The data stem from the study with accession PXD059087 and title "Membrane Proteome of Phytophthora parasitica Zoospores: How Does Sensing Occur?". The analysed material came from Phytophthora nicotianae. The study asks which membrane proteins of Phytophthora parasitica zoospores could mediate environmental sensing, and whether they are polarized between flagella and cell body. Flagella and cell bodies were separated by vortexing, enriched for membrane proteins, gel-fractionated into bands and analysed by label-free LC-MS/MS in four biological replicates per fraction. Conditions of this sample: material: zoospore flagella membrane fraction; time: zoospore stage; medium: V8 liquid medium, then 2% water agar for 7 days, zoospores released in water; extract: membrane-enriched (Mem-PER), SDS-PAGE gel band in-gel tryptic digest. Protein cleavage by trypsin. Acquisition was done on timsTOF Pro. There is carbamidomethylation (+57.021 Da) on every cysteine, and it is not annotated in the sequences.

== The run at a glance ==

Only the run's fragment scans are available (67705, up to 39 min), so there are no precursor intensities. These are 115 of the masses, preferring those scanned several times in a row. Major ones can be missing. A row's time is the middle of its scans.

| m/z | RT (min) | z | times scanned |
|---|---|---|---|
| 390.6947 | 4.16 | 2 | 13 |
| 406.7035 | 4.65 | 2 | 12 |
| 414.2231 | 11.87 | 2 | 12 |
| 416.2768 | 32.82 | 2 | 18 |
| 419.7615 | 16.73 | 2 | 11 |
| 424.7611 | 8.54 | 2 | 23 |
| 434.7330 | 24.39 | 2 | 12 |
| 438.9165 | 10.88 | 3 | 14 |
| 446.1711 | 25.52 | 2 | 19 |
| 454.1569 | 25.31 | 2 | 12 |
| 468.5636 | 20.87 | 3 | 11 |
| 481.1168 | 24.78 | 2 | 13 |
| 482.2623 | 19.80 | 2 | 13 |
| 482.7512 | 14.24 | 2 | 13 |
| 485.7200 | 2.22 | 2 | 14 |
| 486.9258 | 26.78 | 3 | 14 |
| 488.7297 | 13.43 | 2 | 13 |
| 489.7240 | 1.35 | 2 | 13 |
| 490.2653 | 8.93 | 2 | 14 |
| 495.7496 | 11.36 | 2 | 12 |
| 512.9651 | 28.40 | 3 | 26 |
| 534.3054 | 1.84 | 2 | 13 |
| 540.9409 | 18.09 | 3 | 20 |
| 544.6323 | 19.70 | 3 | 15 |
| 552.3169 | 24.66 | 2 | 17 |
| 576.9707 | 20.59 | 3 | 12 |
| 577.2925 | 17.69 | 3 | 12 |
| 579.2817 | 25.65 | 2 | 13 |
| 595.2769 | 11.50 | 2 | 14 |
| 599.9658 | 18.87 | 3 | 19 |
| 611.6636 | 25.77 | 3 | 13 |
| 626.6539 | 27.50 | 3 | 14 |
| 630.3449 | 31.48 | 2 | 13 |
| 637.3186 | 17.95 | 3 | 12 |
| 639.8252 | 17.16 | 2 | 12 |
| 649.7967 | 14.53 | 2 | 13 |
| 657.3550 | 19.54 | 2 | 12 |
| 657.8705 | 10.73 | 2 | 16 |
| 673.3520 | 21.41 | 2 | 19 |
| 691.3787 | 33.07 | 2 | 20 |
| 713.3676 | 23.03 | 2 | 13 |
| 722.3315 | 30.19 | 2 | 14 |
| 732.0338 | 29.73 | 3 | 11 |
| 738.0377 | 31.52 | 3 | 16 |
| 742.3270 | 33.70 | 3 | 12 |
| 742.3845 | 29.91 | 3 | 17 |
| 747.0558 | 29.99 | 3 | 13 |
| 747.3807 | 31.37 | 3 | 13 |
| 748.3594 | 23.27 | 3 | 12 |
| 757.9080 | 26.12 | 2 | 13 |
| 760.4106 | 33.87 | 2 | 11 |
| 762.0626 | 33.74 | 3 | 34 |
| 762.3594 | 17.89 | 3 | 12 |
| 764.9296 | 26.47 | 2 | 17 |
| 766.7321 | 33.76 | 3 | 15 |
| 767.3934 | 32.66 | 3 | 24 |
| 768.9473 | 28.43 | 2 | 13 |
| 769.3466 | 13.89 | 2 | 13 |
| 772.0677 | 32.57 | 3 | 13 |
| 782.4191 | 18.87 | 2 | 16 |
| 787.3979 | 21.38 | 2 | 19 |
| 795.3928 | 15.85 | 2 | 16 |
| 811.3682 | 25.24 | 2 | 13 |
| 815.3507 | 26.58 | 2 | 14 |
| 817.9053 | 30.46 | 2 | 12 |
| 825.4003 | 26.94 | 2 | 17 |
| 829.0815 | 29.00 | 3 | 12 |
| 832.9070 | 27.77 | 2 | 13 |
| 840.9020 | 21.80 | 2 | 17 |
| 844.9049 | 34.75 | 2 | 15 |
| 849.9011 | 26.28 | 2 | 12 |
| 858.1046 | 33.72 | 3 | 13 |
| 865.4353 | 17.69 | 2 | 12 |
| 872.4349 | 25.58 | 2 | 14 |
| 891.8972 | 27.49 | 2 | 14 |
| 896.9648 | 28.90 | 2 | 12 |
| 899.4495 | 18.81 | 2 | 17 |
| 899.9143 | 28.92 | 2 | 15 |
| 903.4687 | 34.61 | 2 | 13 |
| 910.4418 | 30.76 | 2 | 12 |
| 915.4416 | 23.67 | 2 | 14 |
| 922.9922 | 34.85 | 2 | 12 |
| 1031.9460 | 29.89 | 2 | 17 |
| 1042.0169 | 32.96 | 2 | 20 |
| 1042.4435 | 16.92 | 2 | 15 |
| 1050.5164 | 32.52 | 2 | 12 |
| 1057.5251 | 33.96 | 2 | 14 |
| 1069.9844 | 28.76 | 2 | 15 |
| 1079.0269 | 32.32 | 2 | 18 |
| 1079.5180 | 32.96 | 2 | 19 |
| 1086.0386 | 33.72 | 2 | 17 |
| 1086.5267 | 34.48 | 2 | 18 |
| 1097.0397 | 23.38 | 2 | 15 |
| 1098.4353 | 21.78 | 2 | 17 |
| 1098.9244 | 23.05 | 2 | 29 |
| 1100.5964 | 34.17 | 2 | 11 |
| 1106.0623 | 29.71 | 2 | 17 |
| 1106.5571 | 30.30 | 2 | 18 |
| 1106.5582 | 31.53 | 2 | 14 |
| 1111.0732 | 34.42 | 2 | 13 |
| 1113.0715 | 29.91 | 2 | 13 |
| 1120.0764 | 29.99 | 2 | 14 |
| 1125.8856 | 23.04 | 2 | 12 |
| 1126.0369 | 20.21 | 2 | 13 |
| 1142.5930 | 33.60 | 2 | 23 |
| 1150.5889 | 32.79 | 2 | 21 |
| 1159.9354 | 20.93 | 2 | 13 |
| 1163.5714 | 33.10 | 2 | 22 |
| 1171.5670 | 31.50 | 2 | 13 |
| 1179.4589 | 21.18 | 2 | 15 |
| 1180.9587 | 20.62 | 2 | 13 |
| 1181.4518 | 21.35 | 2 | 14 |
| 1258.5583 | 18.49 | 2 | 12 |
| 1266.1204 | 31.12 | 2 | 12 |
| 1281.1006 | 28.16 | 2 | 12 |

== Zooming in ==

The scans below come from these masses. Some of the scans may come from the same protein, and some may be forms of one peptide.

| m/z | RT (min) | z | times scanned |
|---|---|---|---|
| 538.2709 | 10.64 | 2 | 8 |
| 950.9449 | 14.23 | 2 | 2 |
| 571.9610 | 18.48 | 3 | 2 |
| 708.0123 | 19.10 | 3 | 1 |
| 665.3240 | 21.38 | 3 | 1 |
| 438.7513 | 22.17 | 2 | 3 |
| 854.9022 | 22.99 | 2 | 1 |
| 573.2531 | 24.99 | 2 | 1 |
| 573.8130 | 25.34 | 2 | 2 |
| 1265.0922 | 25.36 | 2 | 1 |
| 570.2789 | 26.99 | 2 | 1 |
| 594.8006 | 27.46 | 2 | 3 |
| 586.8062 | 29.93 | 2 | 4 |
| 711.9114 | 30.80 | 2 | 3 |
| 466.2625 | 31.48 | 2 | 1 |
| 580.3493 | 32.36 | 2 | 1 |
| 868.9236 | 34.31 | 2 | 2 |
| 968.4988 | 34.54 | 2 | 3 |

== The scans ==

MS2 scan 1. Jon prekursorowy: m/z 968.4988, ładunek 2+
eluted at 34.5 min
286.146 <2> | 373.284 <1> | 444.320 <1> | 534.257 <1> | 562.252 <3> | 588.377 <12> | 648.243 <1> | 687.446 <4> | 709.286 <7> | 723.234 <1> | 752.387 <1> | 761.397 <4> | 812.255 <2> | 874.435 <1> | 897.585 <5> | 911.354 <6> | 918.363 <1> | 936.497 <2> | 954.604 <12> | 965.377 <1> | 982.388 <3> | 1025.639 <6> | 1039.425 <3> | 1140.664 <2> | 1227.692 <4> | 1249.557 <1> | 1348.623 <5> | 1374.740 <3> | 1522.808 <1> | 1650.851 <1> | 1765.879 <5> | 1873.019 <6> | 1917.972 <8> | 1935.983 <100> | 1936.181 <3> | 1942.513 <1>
What it could be: {"AVDEFM(ox)SDAGPLVGSALLK": "confident, 99%"}
Fragment annotation: y3 +LLK (373.28), y4 +A (444.32), y6 +GS (588.38), y7 +V (687.45), y9 +PL (897.59), y10 +G (954.60), y11 +A (1025.64), y12 +D (1140.66), y13 +S (1227.69), y14 +M(ox) (1374.74), y15^2 +F (761.40), y16 +E (1650.85), y17 +D (1765.88), b3 +AVD (286.15), b5 +EF (562.25), b6 +M(ox) (709.29), b8 +SD (911.35), b9 +A (982.39), b10 +G (1039.43), b12 +PL (1249.56), b13 +V (1348.62), y17-18^2 (874.44), a5 (534.26), precursor-64^2 (936.50), precursor (1935.98)

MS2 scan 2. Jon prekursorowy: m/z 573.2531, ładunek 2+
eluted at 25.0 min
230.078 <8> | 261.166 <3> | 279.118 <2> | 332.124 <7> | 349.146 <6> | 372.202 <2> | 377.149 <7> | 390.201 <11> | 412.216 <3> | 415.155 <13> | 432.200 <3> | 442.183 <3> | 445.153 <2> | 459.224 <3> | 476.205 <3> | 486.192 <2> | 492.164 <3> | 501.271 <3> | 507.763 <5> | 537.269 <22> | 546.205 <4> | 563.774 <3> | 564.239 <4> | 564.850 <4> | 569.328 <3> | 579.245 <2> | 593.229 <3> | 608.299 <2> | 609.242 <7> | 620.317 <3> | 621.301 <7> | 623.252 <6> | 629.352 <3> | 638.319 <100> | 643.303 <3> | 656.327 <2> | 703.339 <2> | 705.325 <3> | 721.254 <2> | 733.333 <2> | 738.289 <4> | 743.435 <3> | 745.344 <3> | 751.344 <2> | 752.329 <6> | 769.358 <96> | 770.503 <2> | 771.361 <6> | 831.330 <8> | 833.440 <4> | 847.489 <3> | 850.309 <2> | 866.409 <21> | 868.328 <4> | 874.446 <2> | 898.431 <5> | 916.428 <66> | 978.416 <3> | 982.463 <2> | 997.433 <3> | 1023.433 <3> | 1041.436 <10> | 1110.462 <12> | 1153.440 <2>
What it could be: {"DNFMTFENK": "confident, 99%"}
Fragment annotation: y3 +ENK (390.20), y4 +F (537.27), y5 +T (638.32), y6 +M (769.36), y7 +F (916.43), b2 +DN (230.08), b3 +F (377.15), b5 +MT (609.24), y6-18 (751.34), y6-17 (752.33), b6-18 (738.29), b7-17 (868.33), internal FM (279.12)

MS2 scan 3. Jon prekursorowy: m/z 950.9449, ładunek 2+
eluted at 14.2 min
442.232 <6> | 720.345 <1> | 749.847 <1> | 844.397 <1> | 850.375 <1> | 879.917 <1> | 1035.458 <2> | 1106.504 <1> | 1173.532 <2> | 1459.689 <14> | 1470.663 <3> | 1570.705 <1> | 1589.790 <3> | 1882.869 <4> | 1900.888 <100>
What it could be: {"AAAVEPQQADAETEEDVK": "fairly confident, 90%"}
Fragment annotation: y6 (720.35), y9 +DAE (1035.46), y10 +A (1106.50), y13 +PQQ (1459.69), y15^2 +VE (844.40), y16^2 +A (879.92), b5 (442.23), y14-18 (1570.71), precursor (1900.89)

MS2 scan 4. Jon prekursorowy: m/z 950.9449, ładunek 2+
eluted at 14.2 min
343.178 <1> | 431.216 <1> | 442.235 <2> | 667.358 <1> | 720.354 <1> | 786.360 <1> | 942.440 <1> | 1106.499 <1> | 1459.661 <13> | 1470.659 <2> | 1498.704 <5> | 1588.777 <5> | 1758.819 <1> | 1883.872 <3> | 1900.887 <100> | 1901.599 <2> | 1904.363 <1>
Same precursor as scan 3 and at about the same time. The peaks in common include that scan's b5, y6, y10 and y13.
What it could be: {"AAAVEPQQADAETEEDVK": "tentative, 60%", "something unlisted": "tentative, 40%"}
Fragment annotation: y6 (720.35), y10 (1106.50), y13 +PQQ (1459.66), y16 +AVE (1758.82), b5 (442.24), b7 +PQ (667.36), y14-17^2 (786.36), precursor-17^2 (942.44)

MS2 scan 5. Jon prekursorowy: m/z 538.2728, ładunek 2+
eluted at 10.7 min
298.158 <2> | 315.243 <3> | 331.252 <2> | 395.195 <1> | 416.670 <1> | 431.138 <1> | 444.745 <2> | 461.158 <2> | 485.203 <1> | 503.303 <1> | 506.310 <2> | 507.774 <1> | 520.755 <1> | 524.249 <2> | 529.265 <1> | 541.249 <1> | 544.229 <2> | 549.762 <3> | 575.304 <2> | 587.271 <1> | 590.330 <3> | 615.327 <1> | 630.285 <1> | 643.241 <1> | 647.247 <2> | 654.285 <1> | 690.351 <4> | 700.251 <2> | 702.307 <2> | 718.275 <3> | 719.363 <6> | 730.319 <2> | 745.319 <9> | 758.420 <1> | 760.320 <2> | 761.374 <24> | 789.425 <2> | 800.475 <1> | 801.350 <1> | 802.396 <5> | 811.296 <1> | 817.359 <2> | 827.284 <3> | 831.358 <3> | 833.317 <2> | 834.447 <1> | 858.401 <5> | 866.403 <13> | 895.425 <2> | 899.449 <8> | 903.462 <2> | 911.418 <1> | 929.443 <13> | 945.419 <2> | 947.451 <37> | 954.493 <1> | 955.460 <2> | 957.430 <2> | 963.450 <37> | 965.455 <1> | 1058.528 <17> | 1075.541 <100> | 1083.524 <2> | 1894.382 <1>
What it could be: {"KWADEDIAK": "confident, 99%"}
Fragment annotation: y5 (575.30), y7 +AD (761.37), y8 +W (947.45), b5 (630.29), b6 +D (745.32), b7 +I (858.40), b8 +A (929.44), b2-17 (298.16), b8-18 (911.42), precursor-18^2 (529.27), precursor (1075.54)

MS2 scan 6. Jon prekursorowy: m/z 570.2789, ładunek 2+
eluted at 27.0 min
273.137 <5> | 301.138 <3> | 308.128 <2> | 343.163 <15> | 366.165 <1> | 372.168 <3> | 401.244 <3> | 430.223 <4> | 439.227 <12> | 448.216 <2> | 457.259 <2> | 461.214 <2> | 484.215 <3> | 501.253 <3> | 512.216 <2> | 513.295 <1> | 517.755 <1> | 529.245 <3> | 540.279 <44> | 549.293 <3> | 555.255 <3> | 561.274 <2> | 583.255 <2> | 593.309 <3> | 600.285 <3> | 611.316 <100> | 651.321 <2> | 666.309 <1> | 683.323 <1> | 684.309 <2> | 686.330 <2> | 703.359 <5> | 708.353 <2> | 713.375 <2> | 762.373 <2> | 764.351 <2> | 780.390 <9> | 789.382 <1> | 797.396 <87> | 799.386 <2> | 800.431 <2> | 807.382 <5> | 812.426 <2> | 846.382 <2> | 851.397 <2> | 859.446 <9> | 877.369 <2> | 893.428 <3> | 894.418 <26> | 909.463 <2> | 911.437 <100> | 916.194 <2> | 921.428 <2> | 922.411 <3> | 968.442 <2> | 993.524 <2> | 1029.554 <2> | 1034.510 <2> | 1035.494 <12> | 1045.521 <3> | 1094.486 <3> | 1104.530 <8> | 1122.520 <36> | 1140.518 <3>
What it could be: {"DINWATYTR": "confident, 99%"}
Fragment annotation: y3 +YTR (439.23), y4 +T (540.28), y5 +A (611.32), y6 +W (797.40), y7 +N (911.44), b3 +DIN (343.16), b4 +W (529.25), b5 +A (600.29), y5-18 (593.31), y7-18 (893.43), y7-17 (894.42), b4-17 (512.22), b5-17 (583.26), b6-18 (683.32), b6-17 (684.31), b7-18 (846.38), precursor-18^2 (561.27), internal TYT (366.17), internal NWA (372.17)

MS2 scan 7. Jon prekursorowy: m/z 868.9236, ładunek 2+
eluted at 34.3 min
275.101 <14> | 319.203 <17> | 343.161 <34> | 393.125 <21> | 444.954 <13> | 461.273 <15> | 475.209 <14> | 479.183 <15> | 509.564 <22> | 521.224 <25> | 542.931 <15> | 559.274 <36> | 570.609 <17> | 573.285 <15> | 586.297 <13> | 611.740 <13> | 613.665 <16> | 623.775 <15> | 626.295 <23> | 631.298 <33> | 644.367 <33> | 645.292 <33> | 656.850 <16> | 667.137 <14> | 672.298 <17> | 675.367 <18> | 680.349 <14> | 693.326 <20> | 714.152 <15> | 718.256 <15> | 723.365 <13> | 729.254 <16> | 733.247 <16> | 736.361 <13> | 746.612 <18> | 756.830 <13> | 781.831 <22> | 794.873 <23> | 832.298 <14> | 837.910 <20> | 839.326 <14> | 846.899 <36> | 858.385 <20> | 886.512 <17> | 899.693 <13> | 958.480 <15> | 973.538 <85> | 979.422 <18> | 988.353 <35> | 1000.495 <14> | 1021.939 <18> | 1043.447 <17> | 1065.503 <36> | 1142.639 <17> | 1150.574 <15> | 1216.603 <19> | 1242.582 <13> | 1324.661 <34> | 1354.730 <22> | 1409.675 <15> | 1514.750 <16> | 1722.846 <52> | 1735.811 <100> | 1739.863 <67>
What it could be: {"EYDIGDASELGEAVLR": "fairly confident, 90%"}
Fragment annotation: y6 (644.37), y8 +EL (886.51), y9 +S (973.54), y12 +GDA (1216.60), b4 (521.22), y13-17^2 (656.85), b2-18 (275.10)

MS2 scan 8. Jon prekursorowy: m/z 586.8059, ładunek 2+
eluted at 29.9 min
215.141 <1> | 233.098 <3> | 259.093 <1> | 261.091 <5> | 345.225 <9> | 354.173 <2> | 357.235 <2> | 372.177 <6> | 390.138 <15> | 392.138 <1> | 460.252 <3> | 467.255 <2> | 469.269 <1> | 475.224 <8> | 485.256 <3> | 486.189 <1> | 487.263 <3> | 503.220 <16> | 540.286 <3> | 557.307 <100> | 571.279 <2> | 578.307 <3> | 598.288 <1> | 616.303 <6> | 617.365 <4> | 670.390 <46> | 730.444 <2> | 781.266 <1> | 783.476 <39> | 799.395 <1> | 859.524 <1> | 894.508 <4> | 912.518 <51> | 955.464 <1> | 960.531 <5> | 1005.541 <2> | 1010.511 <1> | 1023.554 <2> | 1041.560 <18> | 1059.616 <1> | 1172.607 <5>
What it could be: {"MEELLPDGLR": "confident, 99%"}
Fragment annotation: y3 +GLR (345.23), y4 +D (460.25), y5 +P (557.31), y6 +L (670.39), y7 +L (783.48), y8 +E (912.52), y9 +E (1041.56), b2 +ME (261.09), b3 +E (390.14), b4 +L (503.22), b5 +L (616.30), y8-18 (894.51), y9-18 (1023.55), b5-18 (598.29), a2 (233.10), a4 (475.22), precursor (1172.61), internal EE (259.09), internal EEL (372.18)

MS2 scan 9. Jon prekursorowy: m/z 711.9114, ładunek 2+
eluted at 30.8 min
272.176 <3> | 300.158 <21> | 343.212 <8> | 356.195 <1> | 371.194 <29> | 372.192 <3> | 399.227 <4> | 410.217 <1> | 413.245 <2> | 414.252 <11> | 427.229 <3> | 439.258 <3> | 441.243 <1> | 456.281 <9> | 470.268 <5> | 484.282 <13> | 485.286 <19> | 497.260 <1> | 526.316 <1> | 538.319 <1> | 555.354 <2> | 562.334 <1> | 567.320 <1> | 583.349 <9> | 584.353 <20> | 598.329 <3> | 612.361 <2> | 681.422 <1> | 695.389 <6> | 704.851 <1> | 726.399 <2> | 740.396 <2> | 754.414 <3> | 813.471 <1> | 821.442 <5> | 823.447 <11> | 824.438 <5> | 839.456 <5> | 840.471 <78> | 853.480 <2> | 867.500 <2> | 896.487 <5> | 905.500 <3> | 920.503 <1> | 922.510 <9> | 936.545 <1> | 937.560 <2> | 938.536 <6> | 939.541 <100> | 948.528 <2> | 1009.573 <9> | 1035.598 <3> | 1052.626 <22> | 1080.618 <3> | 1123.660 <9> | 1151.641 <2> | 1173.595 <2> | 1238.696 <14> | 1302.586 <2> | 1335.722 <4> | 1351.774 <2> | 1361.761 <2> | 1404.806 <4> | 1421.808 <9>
What it could be: {"ALDAIVQQVAAAPR": "confident, 99%"}
Fragment annotation: y2 +PR (272.18), y3 +A (343.21), y4 +A (414.25), y5 +A (485.29), y6 +V (584.35), y8 +QQ (840.47), y9 +V (939.54), y9^2 (470.27), y10 +I (1052.63), y11 +A (1123.66), y11^2 (562.33), y12 +D (1238.70), y13 +L (1351.77), b3 +ALD (300.16), b4 +A (371.19), b5 +I (484.28), b6 +V (583.35), b8 +QQ (839.46), b9 +V (938.54), b10 +A (1009.57), b11 +A (1080.62), b12 +A (1151.64), y6-17 (567.32), y7-17 (695.39), y8-17 (823.45), y9-17 (922.51), y10-17 (1035.60), b8-18 (821.44), a5 (456.28), a6 (555.35), internal VQQ (356.20), internal DAIV (399.23), internal QQVA (427.23)

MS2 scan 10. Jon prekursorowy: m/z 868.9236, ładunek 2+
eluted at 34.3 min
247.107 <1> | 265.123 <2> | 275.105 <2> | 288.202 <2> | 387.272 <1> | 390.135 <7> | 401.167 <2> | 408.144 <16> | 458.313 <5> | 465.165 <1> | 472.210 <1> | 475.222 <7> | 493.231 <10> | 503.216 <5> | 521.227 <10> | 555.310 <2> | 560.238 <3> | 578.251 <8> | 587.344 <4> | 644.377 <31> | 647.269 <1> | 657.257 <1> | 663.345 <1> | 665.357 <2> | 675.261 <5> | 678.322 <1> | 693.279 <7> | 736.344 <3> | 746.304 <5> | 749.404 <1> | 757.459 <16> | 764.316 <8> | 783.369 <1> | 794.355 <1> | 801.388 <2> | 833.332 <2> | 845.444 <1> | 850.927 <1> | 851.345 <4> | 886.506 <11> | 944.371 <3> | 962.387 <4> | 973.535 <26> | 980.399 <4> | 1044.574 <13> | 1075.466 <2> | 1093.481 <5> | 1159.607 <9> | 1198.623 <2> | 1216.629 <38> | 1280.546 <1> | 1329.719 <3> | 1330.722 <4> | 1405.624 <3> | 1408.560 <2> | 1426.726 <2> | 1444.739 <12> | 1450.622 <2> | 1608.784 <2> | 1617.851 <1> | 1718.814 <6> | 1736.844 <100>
The same precursor as scan 7 and at about the same time. Shared peaks include that scan's b4, y6, y8, y9 and y12.
What it could be: {"EYDIGDASELGEAVLR": "confident, 99%"}
Fragment annotation: y2 +LR (288.20), y3 +V (387.27), y4 +A (458.31), y6 +GE (644.38), y7 +L (757.46), y8 +E (886.51), y9 +S (973.54), y10 +A (1044.57), y11 +D (1159.61), y12 +G (1216.63), y13 +I (1329.72), y13^2 (665.36), y14 +D (1444.74), b3 +EYD (408.14), b4 +I (521.23), b5 +G (578.25), b6 +D (693.28), b7 +A (764.32), b8 +S (851.35), b9 +E (980.40), b10 +L (1093.48), y12-18 (1198.62), y14-18 (1426.73), b2-18 (275.11), b3-18 (390.14), b4-18 (503.22), b5-18 (560.24), b6-18 (675.26), b7-18 (746.30), b8-18 (833.33), b9-18 (962.39), b10-18 (1075.47), a2 (265.12), a4 (493.23), precursor (1736.84), internal DIGD (401.17), y13 13C (1330.72)

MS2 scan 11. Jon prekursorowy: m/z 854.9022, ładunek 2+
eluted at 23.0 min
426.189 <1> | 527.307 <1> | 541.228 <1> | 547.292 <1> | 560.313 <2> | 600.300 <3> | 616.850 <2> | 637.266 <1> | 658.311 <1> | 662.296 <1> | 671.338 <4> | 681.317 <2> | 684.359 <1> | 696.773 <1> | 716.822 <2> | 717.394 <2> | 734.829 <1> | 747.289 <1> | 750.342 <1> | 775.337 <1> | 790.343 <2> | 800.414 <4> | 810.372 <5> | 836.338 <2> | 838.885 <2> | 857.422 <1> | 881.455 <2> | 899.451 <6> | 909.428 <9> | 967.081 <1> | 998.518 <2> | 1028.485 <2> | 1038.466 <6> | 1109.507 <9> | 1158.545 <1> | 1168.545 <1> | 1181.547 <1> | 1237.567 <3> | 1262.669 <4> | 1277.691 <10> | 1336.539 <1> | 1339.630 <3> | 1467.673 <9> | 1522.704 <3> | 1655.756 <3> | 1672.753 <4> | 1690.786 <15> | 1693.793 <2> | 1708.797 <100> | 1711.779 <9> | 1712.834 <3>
What it could be: {"LQETQAEVEEEFEK": "confident, 99%"}
Fragment annotation: y5 (681.32), y7 +VE (909.43), y8 +E (1038.47), y9 +A (1109.51), y10 +Q (1237.57), y12 +ET (1467.67), b5 (600.30), b6 +A (671.34), b8 +EV (899.45), b9 +E (1028.49), b8-18 (881.46), precursor (1708.80)

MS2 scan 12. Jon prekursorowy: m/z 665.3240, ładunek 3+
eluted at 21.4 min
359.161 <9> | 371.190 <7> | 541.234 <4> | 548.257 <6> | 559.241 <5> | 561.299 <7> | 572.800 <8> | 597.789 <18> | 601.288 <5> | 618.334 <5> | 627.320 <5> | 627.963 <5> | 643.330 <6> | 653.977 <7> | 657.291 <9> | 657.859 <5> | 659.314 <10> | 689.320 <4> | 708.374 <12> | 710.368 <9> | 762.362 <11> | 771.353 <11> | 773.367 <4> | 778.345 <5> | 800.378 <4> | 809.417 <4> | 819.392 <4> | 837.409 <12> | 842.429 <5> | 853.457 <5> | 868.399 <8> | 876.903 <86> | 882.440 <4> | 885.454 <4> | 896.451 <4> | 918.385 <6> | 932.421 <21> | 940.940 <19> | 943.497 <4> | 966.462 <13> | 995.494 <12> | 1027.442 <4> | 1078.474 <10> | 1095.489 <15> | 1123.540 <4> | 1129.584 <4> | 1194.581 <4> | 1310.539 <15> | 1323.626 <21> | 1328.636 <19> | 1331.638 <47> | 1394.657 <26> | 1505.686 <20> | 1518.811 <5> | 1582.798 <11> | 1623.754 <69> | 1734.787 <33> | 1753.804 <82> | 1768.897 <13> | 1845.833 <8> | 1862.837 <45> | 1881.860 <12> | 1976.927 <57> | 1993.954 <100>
Against scan 11, the neutral mass is about 285.16 Da heavier. Moved by the same mass: that scan's y5 to 966.46 (y7 here), y7 to 1194.58 (y9 here), y8 to 1323.63 (y10 here), y9 to 1394.66 (y11 here).
What it could be: {"LQETQAEVEEEFEKER": "confident, 99%"}
Fragment annotation: y4 (561.30), y5 +F (708.37), y6 +E (837.41), y7 +E (966.46), y8 +E (1095.49), y8^2 (548.26), y9 +V (1194.58), y9^2 (597.79), y10 +E (1323.63), y11 +A (1394.66), y13 +TQ (1623.75), y14^2 +E (876.90), y15^2 +Q (940.94), b3 +LQE (371.19), b7 (800.38), y6-18 (819.39), y8-17 (1078.47), y11-17^2 (689.32), y12-17 (1505.69), y14-18 (1734.79), y14-17^2 (868.40), y15-18 (1862.84), y15-17^2 (932.42), b8-17 (882.44), precursor-18^3 (659.31), precursor (1993.95), internal QET (359.16)

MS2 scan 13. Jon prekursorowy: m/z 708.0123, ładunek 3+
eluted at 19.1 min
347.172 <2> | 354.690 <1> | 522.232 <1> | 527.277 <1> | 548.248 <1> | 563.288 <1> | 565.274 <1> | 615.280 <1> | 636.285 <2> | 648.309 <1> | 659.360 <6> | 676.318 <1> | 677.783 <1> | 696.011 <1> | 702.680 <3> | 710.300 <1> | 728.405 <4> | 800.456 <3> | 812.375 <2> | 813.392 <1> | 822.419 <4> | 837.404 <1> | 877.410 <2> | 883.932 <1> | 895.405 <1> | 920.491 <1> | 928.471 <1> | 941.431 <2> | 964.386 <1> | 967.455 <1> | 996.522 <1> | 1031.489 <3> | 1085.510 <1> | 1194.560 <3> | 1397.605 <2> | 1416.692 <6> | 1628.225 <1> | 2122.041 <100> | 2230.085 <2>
Compared with scan 12, the neutral mass is about 128.06 Da heavier. Recurring here: that scan's y6, y8^2 and y9.
What it could be: {"KLQETQAEVEEEFEKER": "fairly confident, 90%"}
Fragment annotation: y5^2 (354.69), y6 +E (837.40), y8^2 +EE (548.25), y9 +V (1194.56), y13^2 (812.38), b6 (728.41), b8 +AE (928.47)

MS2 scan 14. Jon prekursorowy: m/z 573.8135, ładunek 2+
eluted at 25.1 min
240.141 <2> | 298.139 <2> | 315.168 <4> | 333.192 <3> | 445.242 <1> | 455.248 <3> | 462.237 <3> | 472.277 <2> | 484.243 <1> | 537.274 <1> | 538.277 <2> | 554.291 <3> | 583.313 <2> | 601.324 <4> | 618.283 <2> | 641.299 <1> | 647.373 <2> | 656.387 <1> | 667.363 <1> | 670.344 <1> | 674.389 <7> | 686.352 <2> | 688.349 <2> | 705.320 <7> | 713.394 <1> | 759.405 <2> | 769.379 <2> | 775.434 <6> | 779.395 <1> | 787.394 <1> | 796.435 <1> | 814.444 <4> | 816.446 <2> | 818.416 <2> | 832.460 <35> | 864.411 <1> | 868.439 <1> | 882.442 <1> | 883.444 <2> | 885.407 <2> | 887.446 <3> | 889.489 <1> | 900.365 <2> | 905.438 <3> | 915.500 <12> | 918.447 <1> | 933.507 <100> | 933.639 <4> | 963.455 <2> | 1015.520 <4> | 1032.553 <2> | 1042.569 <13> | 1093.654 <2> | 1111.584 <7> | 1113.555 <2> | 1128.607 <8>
What it could be: {"NVTGTVIEWK": "confident, 99%"}
Fragment annotation: y2 +WK (333.19), y3 +E (462.24), y5 +VI (674.39), y6 +T (775.43), y7 +G (832.46), y8 +T (933.51), b3 +NVT (315.17), b8 (814.44), y5-18 (656.39), y8-18 (915.50), b3-17 (298.14), b6-18 (554.29)

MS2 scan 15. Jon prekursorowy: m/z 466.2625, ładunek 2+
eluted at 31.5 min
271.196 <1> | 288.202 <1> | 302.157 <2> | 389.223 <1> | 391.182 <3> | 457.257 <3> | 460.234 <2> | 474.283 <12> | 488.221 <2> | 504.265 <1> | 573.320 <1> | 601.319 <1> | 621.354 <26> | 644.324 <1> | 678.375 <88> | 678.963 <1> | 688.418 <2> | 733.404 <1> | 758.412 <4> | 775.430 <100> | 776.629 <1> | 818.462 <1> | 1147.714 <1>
What it could be: {"GVPGFWLR": "confident, 99%"}
Fragment annotation: y2 +LR (288.20), y3 +W (474.28), y4 +F (621.35), y5 +G (678.38), y6 +P (775.43), b6 (644.32), y6-17 (758.41), precursor-18^2 (457.26), internal GFWL (504.27), internal PGFWL (601.32)

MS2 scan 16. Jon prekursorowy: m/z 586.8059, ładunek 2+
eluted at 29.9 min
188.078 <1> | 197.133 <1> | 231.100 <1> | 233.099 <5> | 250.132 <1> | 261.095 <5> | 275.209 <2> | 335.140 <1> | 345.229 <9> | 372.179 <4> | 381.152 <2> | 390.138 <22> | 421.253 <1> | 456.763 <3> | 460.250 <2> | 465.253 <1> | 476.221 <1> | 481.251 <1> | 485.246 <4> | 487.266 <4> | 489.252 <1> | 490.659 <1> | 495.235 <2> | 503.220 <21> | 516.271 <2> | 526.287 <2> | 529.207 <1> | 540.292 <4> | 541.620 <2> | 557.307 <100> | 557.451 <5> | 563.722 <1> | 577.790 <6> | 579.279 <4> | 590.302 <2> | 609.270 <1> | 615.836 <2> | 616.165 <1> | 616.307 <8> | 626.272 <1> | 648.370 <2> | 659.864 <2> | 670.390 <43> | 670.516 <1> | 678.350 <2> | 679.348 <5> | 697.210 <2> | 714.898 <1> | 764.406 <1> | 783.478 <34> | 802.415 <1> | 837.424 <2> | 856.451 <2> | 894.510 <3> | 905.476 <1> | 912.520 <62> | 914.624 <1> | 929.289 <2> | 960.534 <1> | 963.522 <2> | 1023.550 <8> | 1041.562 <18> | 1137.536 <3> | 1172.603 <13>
The same precursor as scan 8 and at about the same time. Shared peaks include that scan's b5, y3, y4, y5, y6, y7, y8 and y9.
What it could be: {"MEELLPDGLR": "confident, 99%"}
Fragment annotation: y3 +GLR (345.23), y4 +D (460.25), y5 +P (557.31), y6 +L (670.39), y7 +L (783.48), y8 +E (912.52), y8^2 (456.76), y9 +E (1041.56), b2 +ME (261.10), b3 +E (390.14), b4 +L (503.22), b5 +L (616.31), y8-18 (894.51), y9-18 (1023.55), a2 (233.10), precursor (1172.60), internal EEL (372.18)

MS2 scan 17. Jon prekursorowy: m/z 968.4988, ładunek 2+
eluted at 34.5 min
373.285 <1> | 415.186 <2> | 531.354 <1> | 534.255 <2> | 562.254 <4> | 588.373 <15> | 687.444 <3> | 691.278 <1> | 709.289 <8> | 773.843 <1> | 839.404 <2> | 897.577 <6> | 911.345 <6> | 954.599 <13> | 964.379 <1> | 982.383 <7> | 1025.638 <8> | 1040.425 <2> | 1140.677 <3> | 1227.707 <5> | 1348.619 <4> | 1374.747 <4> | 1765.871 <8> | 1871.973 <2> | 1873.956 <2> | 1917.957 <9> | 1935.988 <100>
The same precursor as scan 1 and at about the same time. Recurring here: scan 1's y7, y9, y10, y11, y12, y13, y14 and y17.
What it could be: {"AVDEFM(ox)SDAGPLVGSALLK": "confident, 99%"}
Fragment annotation: y3 +LLK (373.29), y5 +SA (531.35), y6 +G (588.37), y7 +V (687.44), y9 +PL (897.58), y10 +G (954.60), y11 +A (1025.64), y12 +D (1140.68), y13 +S (1227.71), y14 +M(ox) (1374.75), y17 +DEF (1765.87), b4 (415.19), b5 +F (562.25), b6 +M(ox) (709.29), b8 +SD (911.35), b9 +A (982.38), b13 (1348.62), b6-18 (691.28), b9-18 (964.38), a5 (534.26), precursor (1935.99)

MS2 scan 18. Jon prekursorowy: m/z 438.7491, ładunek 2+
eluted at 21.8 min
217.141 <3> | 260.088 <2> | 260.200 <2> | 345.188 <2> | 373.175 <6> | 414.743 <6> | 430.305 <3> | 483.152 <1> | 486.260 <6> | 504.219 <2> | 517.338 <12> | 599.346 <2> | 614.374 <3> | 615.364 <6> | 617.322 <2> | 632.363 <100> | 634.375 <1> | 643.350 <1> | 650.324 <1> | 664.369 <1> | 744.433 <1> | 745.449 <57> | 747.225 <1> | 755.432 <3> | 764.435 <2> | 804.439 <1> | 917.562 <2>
What it could be: {"MIDSGLLK": "confident, 99%"}
Fragment annotation: y2 +LK (260.20), y4 +GL (430.31), y5 +S (517.34), y6 +D (632.36), y7 +I (745.45), b5 (504.22), a2 (217.14), internal DSG (260.09), internal IDSG (373.18)

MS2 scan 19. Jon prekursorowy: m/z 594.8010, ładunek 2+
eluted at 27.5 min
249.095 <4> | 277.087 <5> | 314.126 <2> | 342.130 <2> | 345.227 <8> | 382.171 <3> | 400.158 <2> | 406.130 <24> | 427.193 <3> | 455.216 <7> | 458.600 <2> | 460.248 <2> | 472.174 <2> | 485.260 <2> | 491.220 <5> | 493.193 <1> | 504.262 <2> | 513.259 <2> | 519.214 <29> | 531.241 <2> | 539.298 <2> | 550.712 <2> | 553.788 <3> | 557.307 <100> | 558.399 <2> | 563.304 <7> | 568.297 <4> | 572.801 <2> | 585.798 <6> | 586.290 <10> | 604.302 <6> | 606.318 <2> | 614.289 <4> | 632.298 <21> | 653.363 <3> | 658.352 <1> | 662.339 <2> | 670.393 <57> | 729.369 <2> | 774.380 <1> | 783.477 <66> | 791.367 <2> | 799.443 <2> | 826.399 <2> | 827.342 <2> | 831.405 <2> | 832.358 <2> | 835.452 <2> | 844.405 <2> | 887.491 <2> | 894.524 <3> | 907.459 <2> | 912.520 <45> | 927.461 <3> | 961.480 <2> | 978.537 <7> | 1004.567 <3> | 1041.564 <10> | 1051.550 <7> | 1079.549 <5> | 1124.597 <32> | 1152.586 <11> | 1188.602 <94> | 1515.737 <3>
Against scan 8, the neutral mass is about 15.99 Da heavier. Shared peaks include scan 8's y3, y5, y6, y7, y8 and y9. Shifted by that mass: that scan's b2 to 277.09, b3 to 406.13, b4 to 519.21, b5 to 632.30.
What it could be: {"M(ox)EELLPDGLR": "confident, 99%"}
Fragment annotation: y3 +GLR (345.23), y5 +PD (557.31), y6 +L (670.39), y7 +L (783.48), y8 +E (912.52), y9 +E (1041.56), b2 +M(ox)E (277.09), b3 +E (406.13), b4 +L (519.21), b5 +L (632.30), y5-18 (539.30), y6-17 (653.36), b3-64 (342.13), b4-64 (455.22), b5-64 (568.30), b5-18 (614.29), a2 (249.10), a4 (491.22), a5 (604.30), precursor-18^2 (585.80), precursor-17^2 (586.29), precursor (1188.60), internal EELL (485.26)

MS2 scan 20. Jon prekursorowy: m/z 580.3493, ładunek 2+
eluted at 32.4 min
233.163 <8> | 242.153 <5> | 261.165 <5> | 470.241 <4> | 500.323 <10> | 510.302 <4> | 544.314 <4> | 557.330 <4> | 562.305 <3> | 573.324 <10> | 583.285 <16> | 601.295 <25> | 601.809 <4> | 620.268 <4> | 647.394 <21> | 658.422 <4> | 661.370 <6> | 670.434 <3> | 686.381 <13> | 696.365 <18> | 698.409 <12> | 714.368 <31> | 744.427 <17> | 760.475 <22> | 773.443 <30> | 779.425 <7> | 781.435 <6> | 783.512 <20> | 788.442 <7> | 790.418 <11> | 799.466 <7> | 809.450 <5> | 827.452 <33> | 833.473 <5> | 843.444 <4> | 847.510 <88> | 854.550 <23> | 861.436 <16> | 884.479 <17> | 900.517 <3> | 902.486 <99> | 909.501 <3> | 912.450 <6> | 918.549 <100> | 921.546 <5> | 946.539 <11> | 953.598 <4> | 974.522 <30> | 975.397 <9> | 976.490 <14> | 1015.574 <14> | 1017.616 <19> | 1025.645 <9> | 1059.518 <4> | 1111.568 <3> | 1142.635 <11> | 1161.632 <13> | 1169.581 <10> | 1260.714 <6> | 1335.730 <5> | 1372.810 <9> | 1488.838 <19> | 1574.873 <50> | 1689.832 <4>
What it could be: {"AAVASLM(ox)VLLR": "confident, 99%"}
Fragment annotation: y5 (647.39), y6 +L (760.48), y7 +S (847.51), y8 +A (918.55), y9 +V (1017.62), b3 +AAV (242.15), y7-64 (783.51), y8-64 (854.55)

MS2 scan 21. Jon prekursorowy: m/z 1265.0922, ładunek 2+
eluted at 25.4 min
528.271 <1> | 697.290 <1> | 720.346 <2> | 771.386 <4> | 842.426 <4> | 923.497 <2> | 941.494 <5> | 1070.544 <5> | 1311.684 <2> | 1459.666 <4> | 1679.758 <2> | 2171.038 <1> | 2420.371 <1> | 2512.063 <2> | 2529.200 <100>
Compared with scan 3, the neutral mass is about 628.29 Da heavier. Recurring here: that scan's y6 and y13. Shifted by that mass: scan 3's b5 to 1070.54 (b11 here).
What it could be: {"EVEAVTAAAVEPQQADAETEEDVK": "fairly confident, 90%"}
Fragment annotation: y6 (720.35), y13 (1459.67), b5 (528.27), b8 +TAA (771.39), b9 +A (842.43), b10 +V (941.49), b11 +E (1070.54), b10-18 (923.50), precursor (2529.20)

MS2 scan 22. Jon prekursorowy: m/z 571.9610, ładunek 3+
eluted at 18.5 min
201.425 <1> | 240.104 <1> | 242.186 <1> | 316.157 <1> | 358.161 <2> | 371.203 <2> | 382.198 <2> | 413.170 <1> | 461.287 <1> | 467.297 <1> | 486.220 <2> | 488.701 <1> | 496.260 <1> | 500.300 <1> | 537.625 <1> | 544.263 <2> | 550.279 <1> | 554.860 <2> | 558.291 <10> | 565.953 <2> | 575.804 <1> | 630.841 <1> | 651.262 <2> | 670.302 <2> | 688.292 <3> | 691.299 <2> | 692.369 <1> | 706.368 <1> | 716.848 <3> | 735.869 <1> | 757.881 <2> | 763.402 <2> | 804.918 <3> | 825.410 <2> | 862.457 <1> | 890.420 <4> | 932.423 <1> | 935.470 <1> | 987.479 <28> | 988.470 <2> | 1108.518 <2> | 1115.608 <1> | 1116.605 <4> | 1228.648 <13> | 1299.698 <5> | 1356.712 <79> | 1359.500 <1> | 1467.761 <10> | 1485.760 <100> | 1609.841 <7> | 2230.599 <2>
What it could be: {"DLEGAIKPGADDATNVK": "fairly confident, 90%"}
Fragment annotation: y9 (890.42), y10 +P (987.48), y11^2 +K (558.29), y12 +I (1228.65), y13 +A (1299.70), y14 +G (1356.71), y15 +E (1485.76), b3 +DLE (358.16), b5 +GA (486.22), y15-18 (1467.76), b10-17 (935.47), precursor-18^3 (565.95), internal IK (242.19)

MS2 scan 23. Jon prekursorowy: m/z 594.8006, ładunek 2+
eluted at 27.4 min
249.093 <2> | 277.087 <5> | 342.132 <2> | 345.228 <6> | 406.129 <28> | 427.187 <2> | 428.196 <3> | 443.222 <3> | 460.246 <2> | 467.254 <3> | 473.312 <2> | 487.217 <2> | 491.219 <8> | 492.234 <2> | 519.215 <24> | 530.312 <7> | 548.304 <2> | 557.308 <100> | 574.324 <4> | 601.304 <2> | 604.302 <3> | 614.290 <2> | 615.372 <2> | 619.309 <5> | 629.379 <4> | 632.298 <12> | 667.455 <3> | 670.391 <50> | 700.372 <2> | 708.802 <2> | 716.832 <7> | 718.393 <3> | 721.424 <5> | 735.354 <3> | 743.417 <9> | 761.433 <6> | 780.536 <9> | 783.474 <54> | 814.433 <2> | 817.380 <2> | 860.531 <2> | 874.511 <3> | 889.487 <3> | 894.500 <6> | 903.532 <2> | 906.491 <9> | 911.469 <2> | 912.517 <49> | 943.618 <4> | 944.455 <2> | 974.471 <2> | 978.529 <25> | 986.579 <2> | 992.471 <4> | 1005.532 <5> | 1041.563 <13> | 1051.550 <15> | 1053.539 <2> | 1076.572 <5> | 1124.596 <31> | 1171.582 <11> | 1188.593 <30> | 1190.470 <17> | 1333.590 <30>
Same precursor as scan 19 and at about the same time. Shared peaks include that scan's b4, b5, y3, y5, y6, y7, y8 and y9.
What it could be: {"M(ox)EELLPDGLR": "confident, 99%"}
Fragment annotation: y3 +GLR (345.23), y5 +PD (557.31), y6 +L (670.39), y7 +L (783.47), y8 +E (912.52), y9 +E (1041.56), b2 +M(ox)E (277.09), b3 +E (406.13), b4 +L (519.22), b5 +L (632.30), y4-17 (443.22), y8-18 (894.50), b3-64 (342.13), b5-18 (614.29), a2 (249.09), a4 (491.22), a5 (604.30), precursor (1188.59)

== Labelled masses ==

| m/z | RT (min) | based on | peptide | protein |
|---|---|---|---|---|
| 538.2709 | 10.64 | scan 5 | KWADEDIAK | V-type proton ATPase subunit H (A0A0W8DC17) |
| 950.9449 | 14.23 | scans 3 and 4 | AAAVEPQQADAETEEDVK | Nucleosome assembly protein 1 4 (A0A0W8BF79) |
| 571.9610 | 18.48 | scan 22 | DLEGAIKPGADDATNVK | V-type proton ATPase subunit H (A0A0W8DC17) |
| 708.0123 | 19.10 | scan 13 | KLQETQAEVEEEFEKER | Nucleosome assembly protein 1 4 (A0A0W8BF79) |
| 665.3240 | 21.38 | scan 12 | LQETQAEVEEEFEKER | Nucleosome assembly protein 1 4 (A0A0W8BF79) |
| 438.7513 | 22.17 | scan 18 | MIDSGLLK | V-type proton ATPase subunit H (A0A0W8DC17) |
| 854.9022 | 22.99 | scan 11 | LQETQAEVEEEFEK | Nucleosome assembly protein 1 4 (A0A0W8BF79) |
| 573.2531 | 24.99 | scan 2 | DNFMTFENK | V-type proton ATPase subunit H (A0A0W8DC17) |
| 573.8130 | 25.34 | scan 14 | NVTGTVIEWK | Nucleosome assembly protein 1 4 (A0A0W8BF79) |
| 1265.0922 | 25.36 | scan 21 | EVEAVTAAAVEPQQADAETEEDVK | Nucleosome assembly protein 1 4 (A0A0W8BF79) |
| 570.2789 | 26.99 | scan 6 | DINWATYTR | V-type proton ATPase subunit H (A0A0W8DC17) |
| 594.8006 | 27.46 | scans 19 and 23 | M(ox)EELLPDGLR | V-type proton ATPase subunit H (A0A0W8DC17) |
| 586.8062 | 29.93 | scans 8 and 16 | MEELLPDGLR | V-type proton ATPase subunit H (A0A0W8DC17) |
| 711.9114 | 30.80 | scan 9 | ALDAIVQQVAAAPR | V-type proton ATPase subunit H (A0A0W8DC17) |
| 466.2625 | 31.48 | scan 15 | GVPGFWLR | Nucleosome assembly protein 1 4 (A0A0W8BF79) |
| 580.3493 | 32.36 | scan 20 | AAVASLM(ox)VLLR | V-type proton ATPase subunit H (A0A0W8DC17) |
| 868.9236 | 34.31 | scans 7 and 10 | EYDIGDASELGEAVLR | Nucleosome assembly protein 1 4 (A0A0W8BF79) |
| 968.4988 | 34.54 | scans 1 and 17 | AVDEFM(ox)SDAGPLVGSALLK | V-type proton ATPase subunit H (A0A0W8DC17) |

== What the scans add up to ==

- Scans 1, 2, 5, 6, 8, 9, 16, 17, 18, 19, 20, 22 and 23: 9 peptides of V-type proton ATPase subunit H (AM587_10010447, A0A0W8DC17). These scans cover residues 32-40, 56-91, 109-118, 201-211, 267-280, 306-313, 322-330 and 374-382 of its 463 residues.
- Scans 3, 7, 10, 11, 12, 13, 14, 15 and 21: 8 peptides of Nucleosome assembly protein 1 4 (AM587_10004083, A0A0W8BF79). These scans cover residues 68-84, 111-142 and 199-224 of its 928 residues. Scan 4 may belong here too.